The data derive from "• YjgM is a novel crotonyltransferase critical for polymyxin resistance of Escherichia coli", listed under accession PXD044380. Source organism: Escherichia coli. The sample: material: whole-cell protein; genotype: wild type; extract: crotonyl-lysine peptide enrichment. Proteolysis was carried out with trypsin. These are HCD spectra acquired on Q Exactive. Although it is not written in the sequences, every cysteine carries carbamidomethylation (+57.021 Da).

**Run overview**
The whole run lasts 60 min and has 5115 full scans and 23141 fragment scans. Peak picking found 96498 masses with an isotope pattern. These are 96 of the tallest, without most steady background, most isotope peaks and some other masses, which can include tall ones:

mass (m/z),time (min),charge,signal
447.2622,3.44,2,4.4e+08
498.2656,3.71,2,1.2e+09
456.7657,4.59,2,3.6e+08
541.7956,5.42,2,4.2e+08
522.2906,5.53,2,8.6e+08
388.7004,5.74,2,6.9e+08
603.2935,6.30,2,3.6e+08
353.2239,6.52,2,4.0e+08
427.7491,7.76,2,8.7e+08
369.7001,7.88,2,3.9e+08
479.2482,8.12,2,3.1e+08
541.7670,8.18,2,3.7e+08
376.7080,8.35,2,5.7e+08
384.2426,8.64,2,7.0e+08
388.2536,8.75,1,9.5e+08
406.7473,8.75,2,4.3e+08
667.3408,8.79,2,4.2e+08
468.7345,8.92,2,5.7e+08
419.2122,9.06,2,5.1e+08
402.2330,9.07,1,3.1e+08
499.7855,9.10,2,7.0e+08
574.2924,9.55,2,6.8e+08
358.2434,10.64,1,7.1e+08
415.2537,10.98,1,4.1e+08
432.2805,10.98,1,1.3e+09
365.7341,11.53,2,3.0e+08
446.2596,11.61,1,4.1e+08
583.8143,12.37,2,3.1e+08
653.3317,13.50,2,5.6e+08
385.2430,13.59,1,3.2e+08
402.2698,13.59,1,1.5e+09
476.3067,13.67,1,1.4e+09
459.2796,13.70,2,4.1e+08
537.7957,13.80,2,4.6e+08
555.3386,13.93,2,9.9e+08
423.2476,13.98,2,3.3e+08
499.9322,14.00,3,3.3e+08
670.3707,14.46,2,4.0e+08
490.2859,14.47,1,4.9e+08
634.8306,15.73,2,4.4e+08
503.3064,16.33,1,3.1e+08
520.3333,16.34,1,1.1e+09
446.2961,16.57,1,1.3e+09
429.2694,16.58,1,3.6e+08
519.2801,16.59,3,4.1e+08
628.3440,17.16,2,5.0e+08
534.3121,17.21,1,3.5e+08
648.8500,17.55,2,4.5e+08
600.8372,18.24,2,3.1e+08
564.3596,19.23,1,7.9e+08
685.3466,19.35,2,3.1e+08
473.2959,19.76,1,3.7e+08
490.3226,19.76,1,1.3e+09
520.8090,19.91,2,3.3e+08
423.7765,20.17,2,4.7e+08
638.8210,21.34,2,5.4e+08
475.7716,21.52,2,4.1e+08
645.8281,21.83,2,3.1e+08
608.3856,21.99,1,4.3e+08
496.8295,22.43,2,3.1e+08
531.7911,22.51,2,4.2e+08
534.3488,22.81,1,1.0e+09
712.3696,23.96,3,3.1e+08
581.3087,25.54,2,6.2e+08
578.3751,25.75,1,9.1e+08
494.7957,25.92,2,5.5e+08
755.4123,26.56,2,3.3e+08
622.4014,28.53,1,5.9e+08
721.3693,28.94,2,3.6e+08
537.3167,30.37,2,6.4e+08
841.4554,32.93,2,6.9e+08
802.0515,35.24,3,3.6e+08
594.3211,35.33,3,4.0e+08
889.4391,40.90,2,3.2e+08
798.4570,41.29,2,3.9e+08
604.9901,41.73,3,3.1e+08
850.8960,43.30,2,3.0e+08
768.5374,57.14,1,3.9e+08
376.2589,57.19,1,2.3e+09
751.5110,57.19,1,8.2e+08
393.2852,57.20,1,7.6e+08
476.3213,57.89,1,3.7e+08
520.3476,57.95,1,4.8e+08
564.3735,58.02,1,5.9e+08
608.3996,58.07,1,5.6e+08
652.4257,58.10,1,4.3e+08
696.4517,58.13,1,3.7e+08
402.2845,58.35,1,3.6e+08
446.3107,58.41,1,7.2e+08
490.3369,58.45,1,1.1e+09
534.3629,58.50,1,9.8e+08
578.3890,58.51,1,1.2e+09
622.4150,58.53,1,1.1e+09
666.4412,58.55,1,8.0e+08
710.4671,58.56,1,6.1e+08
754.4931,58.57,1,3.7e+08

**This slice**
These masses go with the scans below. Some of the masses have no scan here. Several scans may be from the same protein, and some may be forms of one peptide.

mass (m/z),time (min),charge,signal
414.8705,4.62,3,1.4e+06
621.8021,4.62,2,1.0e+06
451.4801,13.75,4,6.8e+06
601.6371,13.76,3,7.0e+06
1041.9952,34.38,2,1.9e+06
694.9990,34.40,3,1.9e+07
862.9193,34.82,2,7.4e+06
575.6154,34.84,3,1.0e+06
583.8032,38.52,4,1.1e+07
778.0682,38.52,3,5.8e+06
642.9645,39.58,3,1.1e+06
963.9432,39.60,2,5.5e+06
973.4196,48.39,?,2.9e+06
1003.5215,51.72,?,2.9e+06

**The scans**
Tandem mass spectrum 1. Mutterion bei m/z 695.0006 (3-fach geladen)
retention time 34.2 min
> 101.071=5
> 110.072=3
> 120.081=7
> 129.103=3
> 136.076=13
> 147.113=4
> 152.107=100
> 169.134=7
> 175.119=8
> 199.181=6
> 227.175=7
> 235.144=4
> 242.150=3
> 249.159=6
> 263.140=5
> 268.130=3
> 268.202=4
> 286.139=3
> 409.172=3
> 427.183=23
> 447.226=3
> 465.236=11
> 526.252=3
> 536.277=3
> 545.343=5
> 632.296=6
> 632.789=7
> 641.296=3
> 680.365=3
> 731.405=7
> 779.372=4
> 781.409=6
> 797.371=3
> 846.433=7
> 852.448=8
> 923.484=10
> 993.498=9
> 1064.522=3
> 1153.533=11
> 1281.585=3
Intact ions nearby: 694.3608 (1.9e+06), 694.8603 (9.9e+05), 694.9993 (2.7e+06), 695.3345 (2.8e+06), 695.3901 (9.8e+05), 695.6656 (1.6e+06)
Top candidate: DDK[Crotonyl]VYLQCFDADELKR
Match confidence: 0.99
Fragment ions:
mz,ion
175.119,y1+
545.343,y4+
731.405,y6+
846.433,y7+
993.498,y8+
1153.533,y9+
1281.585,y10+
641.296,y10++
779.372,y12++
427.183,b3+
526.252,b4+
632.296,y10-H2O++
632.789,y10-NH3++
409.172,b3-H2O+
101.071,imm. Q
120.081,imm. F
136.076,imm. Y

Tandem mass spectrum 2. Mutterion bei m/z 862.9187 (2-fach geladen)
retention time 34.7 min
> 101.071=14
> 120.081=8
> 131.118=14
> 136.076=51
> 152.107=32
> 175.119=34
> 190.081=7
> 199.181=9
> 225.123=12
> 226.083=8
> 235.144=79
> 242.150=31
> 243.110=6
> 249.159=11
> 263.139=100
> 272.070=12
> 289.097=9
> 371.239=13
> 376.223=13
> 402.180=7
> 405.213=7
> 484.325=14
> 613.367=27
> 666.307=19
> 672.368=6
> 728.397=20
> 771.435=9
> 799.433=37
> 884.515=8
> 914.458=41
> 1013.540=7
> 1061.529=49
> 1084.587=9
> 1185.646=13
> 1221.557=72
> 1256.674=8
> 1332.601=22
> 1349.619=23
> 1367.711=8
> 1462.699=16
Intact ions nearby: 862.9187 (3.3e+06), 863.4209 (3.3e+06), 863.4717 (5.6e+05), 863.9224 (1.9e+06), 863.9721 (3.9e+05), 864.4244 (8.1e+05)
Top candidate: VYLQCFDADELK[Crotonyl]R
Match confidence: 0.99
Fragment ions:
mz,ion
175.119,y1+
371.239,y2+
484.325,y3+
613.367,y4+
728.397,y5+
799.433,y6+
914.458,y7+
1061.529,y8+
1221.557,y9+
1349.619,y10+
1462.699,y11+
263.139,b2+
376.223,b3+
1332.601,y10-NH3+
666.307,y10-H2O++
235.144,a2+
242.150,int LQ
289.097,int QC
402.180,int LQC
405.213,int YLQ
101.071,imm. Q
120.081,imm. F
136.076,imm. Y

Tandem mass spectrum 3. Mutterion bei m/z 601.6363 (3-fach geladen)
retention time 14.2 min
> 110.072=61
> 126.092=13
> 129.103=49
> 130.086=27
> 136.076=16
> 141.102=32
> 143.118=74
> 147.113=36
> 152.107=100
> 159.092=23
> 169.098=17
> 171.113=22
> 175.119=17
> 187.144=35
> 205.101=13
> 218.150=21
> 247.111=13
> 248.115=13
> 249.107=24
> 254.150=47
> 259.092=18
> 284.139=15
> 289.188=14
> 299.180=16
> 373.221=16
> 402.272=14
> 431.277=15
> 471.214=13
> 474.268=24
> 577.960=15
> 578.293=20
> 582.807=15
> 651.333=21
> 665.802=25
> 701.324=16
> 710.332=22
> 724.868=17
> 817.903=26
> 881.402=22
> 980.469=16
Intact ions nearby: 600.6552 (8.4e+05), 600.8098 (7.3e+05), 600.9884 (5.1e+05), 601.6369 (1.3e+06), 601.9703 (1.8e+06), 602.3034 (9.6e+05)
Top candidate: APWFHHQEGK[Crotonyl]DIAAK
Match confidence: 0.99
Fragment ions:
mz,ion
147.113,y1+
218.150,y2+
289.188,y3+
402.272,y4+
582.807,y10++
651.333,y11++
724.868,y12++
817.903,y13++
577.960,y14+++
169.098,b2+
701.324,b11++
129.103,y1-H2O+
130.086,y1-NH3+
141.102,a2+
471.214,int WFH
110.072,imm. H
159.092,imm. W
578.293,y14+++ isotope
Likely co-fragmented peptide: GITINTSHVEYDTPTR/3 at m/z 601.97, with b2+ 171.113, y1+ 175.119, y3+ 373.221, y4+ 474.268, y7+ 881.402, y8+ 980.469

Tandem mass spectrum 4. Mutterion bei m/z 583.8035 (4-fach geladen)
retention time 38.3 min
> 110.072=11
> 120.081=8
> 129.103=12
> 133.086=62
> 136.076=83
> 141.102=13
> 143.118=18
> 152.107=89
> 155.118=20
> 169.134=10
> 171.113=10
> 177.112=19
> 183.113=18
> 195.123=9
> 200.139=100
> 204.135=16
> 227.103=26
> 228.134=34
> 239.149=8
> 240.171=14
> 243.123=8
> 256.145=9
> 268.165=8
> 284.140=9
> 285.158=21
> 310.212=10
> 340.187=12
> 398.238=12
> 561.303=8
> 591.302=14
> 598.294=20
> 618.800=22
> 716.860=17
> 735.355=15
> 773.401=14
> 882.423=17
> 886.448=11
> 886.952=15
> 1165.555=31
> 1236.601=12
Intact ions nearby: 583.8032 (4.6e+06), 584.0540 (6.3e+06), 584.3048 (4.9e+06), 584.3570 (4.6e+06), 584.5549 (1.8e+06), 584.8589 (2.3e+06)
Top candidate: NIGIYPEIK[Crotonyl]APWFHHQEGK
Match confidence: 0.99
Fragment ions:
mz,ion
204.135,y2+
598.294,y5+
735.355,y6+
882.423,y7+
1165.555,y9+
1236.601,y10+
618.800,y10++
716.860,y11++
773.401,y12++
886.448,y14++
591.302,y14+++
228.134,b2+
285.158,b3+
398.238,b4+
561.303,b5+
129.103,y1-H2O+
200.139,a2+
143.118,int IG-CO
171.113,int IG
227.103,int PE
240.171,int K[Crotonyl]A-CO
256.145,int PW-CO
268.165,int K[Crotonyl]A
284.140,int PW
310.212,int IK[Crotonyl]
340.187,int PEI
110.072,imm. H
120.081,imm. F
136.076,imm. Y
886.952,y14++ isotope

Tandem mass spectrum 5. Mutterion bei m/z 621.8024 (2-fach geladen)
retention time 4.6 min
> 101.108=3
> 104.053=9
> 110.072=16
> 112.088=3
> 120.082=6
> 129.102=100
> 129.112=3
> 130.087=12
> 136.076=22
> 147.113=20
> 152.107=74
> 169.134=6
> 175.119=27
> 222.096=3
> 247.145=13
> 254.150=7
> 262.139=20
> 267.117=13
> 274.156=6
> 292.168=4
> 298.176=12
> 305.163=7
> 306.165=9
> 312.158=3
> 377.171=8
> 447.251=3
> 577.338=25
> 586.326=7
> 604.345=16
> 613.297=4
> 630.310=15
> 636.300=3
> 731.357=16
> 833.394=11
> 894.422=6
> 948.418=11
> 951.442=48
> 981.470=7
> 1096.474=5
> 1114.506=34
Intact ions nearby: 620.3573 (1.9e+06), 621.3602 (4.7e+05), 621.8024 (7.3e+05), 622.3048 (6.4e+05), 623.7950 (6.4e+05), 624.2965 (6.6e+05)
Top candidate: KYGYTGK[Crotonyl]DDK
Match confidence: 0.99
Fragment ions:
mz,ion
147.113,y1+
262.139,y2+
377.171,y3+
630.310,y5+
731.357,y6+
894.422,y7+
951.442,y8+
1114.506,y9+
292.168,b2+
613.297,b5+
981.470,b8+
129.102,y1-H2O+
130.087,y1-NH3+
274.156,b2-H2O+
101.108,a1+
136.076,imm. Y

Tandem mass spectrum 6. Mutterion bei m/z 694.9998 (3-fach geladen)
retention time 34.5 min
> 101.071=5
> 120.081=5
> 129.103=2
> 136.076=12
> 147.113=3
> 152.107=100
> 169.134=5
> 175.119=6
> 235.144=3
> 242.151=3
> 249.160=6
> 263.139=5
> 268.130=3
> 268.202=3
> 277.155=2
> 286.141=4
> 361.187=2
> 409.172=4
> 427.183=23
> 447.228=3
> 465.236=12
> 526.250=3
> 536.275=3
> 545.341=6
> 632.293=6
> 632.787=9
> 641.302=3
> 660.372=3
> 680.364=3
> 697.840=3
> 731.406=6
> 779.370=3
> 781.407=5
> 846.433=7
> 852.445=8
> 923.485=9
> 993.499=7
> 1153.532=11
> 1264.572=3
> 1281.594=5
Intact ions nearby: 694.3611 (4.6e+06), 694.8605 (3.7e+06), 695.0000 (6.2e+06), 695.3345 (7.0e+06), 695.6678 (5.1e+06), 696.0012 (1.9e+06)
Same precursor as scan 1 and at about the same time. Recurring here: scan 1's y4+, y6+, y7+, y8+, y9+, y10+, y10++ and y12++.
Top candidate: DDK[Crotonyl]VYLQCFDADELKR
Match confidence: 0.99
Fragment ions:
mz,ion
175.119,y1+
545.341,y4+
660.372,y5+
731.406,y6+
846.433,y7+
993.499,y8+
1153.532,y9+
1281.594,y10+
641.302,y10++
697.840,y11++
779.370,y12++
427.183,b3+
526.250,b4+
1264.572,y10-NH3+
632.293,y10-H2O++
632.787,y10-NH3++
409.172,b3-H2O+
101.071,imm. Q
120.081,imm. F
136.076,imm. Y

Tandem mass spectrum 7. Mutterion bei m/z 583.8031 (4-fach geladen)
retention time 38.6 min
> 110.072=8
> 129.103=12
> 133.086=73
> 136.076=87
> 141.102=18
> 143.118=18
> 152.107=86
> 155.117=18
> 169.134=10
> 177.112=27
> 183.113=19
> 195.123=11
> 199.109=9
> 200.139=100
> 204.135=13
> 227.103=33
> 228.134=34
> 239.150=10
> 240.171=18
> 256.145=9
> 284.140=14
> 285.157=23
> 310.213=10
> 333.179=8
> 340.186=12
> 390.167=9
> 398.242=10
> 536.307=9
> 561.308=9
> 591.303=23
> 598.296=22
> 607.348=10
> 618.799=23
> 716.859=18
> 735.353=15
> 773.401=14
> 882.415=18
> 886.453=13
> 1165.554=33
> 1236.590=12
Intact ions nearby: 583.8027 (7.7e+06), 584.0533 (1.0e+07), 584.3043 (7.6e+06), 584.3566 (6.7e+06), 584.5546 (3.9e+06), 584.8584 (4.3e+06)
Same precursor as scan 4 and at about the same time. Shared peaks include that scan's y7+, y9+, y10+, y10++, y11++, y12++, y14++ and y14+++.
Top candidate: NIGIYPEIK[Crotonyl]APWFHHQEGK
Match confidence: 0.99
Fragment ions:
mz,ion
204.135,y2+
333.179,y3+
598.296,y5+
735.353,y6+
882.415,y7+
1165.554,y9+
1236.590,y10+
618.799,y10++
716.859,y11++
773.401,y12++
886.453,y14++
591.303,y14+++
228.134,b2+
285.157,b3+
398.242,b4+
561.308,b5+
129.103,y1-H2O+
200.139,a2+
199.109,int PE-CO
227.103,int PE
256.145,int PW-CO
284.140,int PW
310.213,int IK[Crotonyl]
340.186,int PEI
390.167,int YPE
536.307,int PEIK[Crotonyl]
607.348,int PEIK[Crotonyl]A
110.072,imm. H
136.076,imm. Y

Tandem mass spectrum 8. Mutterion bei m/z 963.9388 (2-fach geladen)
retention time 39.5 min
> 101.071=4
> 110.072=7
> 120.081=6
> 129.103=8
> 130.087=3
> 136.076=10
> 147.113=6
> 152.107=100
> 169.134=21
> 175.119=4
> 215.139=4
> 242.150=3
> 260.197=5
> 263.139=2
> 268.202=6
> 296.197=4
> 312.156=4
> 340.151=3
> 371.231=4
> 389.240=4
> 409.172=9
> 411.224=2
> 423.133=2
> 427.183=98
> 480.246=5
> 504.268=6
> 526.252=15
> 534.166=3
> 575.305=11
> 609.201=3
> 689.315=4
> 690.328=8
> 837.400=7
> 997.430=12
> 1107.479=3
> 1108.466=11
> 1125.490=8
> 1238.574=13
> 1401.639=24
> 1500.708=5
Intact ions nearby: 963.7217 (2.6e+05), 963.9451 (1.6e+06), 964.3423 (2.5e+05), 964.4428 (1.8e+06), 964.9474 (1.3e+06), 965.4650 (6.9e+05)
Against scan 6, this peptide measures about 156.11 Da lighter. Recurring here: that scan's b3+ and b4+. Moved by the same mass: scan 6's y5+ to 504.268 (y4+ here), y6+ to 575.305 (y5+ here), y7+ to 690.328 (y6+ here), y8+ to 837.400 (y7+ here), y9+ to 997.430 (y8+ here).
Top candidate: DDK[Crotonyl]VYLQCFDADELK
Match confidence: 0.99
Fragment ions:
mz,ion
147.113,y1+
260.197,y2+
389.240,y3+
504.268,y4+
575.305,y5+
690.328,y6+
837.400,y7+
997.430,y8+
1125.490,y9+
1238.574,y10+
1401.639,y11+
1500.708,y12+
427.183,b3+
526.252,b4+
689.315,b5+
129.103,y1-H2O+
130.087,y1-NH3+
371.231,y3-H2O+
1107.479,y9-H2O+
1108.466,y9-NH3+
409.172,b3-H2O+
242.150,int LQ
263.139,int VY
268.202,int K[Crotonyl]V-CO
296.197,int K[Crotonyl]V
312.156,int DK[Crotonyl]
411.224,int DK[Crotonyl]V
423.133,int CFD
101.071,imm. Q
120.081,imm. F
136.076,imm. Y

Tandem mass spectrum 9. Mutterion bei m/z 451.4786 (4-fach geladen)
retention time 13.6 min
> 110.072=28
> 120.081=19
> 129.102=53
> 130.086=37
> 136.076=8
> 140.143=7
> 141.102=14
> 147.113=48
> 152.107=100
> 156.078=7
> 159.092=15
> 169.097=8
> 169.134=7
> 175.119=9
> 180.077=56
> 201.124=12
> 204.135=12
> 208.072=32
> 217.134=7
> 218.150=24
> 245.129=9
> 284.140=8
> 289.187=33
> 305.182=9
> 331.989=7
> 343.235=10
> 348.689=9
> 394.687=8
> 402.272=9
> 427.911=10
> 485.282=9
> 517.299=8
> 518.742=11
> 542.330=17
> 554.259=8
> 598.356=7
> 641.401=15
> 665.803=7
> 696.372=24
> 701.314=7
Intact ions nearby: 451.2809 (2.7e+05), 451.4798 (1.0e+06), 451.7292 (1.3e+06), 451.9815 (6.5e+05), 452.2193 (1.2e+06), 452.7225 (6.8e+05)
The same neutral mass as scan 3, at another charge. Recurring here: scan 3's b2+, y1+, y2+, y3+ and y4+.
Top candidate: APWFHHQEGK[Crotonyl]DIAAK
Match confidence: 0.90
Fragment ions:
mz,ion
147.113,y1+
218.150,y2+
289.187,y3+
402.272,y4+
517.299,y5+
169.097,b2+
129.102,y1-H2O+
130.086,y1-NH3+
201.124,y2-NH3+
141.102,a2+
110.072,imm. H
120.081,imm. F
159.092,imm. W

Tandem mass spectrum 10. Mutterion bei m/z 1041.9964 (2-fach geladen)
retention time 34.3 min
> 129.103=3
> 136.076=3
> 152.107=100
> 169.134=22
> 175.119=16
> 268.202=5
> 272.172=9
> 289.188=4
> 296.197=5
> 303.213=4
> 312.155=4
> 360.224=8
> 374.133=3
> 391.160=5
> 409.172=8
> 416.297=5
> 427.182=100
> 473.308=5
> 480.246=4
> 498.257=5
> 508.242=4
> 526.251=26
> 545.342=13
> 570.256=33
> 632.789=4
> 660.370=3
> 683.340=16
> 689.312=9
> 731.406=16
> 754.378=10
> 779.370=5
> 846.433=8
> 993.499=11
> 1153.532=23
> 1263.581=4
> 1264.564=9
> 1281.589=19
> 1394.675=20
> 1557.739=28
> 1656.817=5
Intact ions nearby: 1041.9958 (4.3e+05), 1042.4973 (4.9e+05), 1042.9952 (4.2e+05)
Same neutral mass as scan 6, at another charge and at about the same time. The peaks in common include that scan's y4+, y5+, y6+, y7+, y8+, y9+, y10+ and y12++.
Top candidate: DDK[Crotonyl]VYLQCFDADELKR
Match confidence: 0.99
Fragment ions:
mz,ion
175.119,y1+
303.213,y2+
416.297,y3+
545.342,y4+
660.370,y5+
731.406,y6+
846.433,y7+
993.499,y8+
1153.532,y9+
1281.589,y10+
1394.675,y11+
1557.739,y12+
779.370,y12++
1656.817,y13+
427.182,b3+
526.251,b4+
689.312,b5+
1263.581,y10-H2O+
1264.564,y10-NH3+
632.789,y10-NH3++
409.172,b3-H2O+
508.242,b4-H2O+
498.257,a4+
268.202,int K[Crotonyl]V-CO
296.197,int K[Crotonyl]V
312.155,int DK[Crotonyl]
136.076,imm. Y

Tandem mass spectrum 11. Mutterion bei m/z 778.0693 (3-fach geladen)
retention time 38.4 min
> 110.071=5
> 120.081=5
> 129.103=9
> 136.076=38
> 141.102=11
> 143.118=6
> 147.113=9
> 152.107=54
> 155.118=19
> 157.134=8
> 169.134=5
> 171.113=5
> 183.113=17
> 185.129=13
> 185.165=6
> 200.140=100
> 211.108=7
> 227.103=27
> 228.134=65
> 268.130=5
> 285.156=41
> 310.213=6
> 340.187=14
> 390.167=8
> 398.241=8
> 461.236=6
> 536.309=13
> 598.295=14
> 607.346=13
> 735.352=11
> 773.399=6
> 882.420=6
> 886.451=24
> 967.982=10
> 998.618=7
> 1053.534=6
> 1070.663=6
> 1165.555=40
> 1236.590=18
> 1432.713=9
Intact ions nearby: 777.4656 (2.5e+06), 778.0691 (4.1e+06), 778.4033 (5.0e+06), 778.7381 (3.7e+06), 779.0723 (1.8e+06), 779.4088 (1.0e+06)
The same neutral mass as scan 4, at another charge and at about the same time. Recurring here: scan 4's b4+, y5+, y6+, y7+, y9+, y10+, y12++ and y14++.
Top candidate: NIGIYPEIK[Crotonyl]APWFHHQEGK
Match confidence: 0.99
Fragment ions:
mz,ion
147.113,y1+
461.236,y4+
598.295,y5+
735.352,y6+
882.420,y7+
1165.555,y9+
1236.590,y10+
1432.713,y11+
773.399,y12++
886.451,y14++
967.982,y15++
228.134,b2+
285.156,b3+
398.241,b4+
129.103,y1-H2O+
211.108,b2-NH3+
268.130,b3-NH3+
200.140,a2+
143.118,int IG-CO
171.113,int IG
227.103,int PE
310.213,int IK[Crotonyl]
340.187,int PEI
390.167,int YPE
536.309,int PEIK[Crotonyl]
607.346,int PEIK[Crotonyl]A
110.071,imm. H
120.081,imm. F
136.076,imm. Y

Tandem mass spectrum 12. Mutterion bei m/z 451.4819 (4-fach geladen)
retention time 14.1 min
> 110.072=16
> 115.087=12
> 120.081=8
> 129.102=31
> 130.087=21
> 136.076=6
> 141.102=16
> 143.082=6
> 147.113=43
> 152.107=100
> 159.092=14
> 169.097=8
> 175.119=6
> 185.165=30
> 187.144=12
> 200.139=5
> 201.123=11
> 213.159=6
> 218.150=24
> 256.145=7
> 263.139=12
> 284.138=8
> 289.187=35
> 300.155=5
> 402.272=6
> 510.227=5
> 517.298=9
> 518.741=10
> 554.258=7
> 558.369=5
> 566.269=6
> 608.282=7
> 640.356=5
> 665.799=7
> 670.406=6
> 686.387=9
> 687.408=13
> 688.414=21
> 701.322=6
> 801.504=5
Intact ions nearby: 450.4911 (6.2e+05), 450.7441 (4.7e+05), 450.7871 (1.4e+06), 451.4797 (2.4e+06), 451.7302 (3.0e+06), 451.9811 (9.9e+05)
Same neutral mass as scan 3, at another charge and at about the same time. The peaks in common include that scan's b2+, b11++, y1+, y2+, y3+ and y4+.
Top candidate: APWFHHQEGK[Crotonyl]DIAAK
Match confidence: 0.90
Fragment ions:
mz,ion
147.113,y1+
218.150,y2+
289.187,y3+
402.272,y4+
517.298,y5+
169.097,b2+
701.322,b11++
129.102,y1-H2O+
130.087,y1-NH3+
200.139,y2-H2O+
201.123,y2-NH3+
141.102,a2+
300.155,int DIA
110.072,imm. H
120.081,imm. F
159.092,imm. W

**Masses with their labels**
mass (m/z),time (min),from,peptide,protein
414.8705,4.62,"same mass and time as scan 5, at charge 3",KYGYTGK[Crotonyl]DDK,glpQ
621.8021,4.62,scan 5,KYGYTGK[Crotonyl]DDK,glpQ
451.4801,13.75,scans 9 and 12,APWFHHQEGK[Crotonyl]DIAAK,glpQ
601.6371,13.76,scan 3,APWFHHQEGK[Crotonyl]DIAAK,glpQ
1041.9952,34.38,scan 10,DDK[Crotonyl]VYLQCFDADELKR,glpQ
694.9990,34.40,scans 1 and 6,DDK[Crotonyl]VYLQCFDADELKR,glpQ
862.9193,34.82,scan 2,VYLQCFDADELK[Crotonyl]R,glpQ
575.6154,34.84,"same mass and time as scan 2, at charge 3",VYLQCFDADELK[Crotonyl]R,glpQ
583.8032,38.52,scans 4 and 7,NIGIYPEIK[Crotonyl]APWFHHQEGK,glpQ
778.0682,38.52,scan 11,NIGIYPEIK[Crotonyl]APWFHHQEGK,glpQ
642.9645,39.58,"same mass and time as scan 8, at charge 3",DDK[Crotonyl]VYLQCFDADELK,glpQ
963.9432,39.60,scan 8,DDK[Crotonyl]VYLQCFDADELK,glpQ
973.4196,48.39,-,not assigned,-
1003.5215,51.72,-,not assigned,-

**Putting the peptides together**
- Scans 1, 2, 3, 4, 5, 6, 7, 8, 9, 10, 11 and 12: 6 peptides of Glycerophosphodiester phosphodiesterase, periplasmic (glpQ, P09394). These scans cover residues 165-188 and 195-217 of its 358 residues.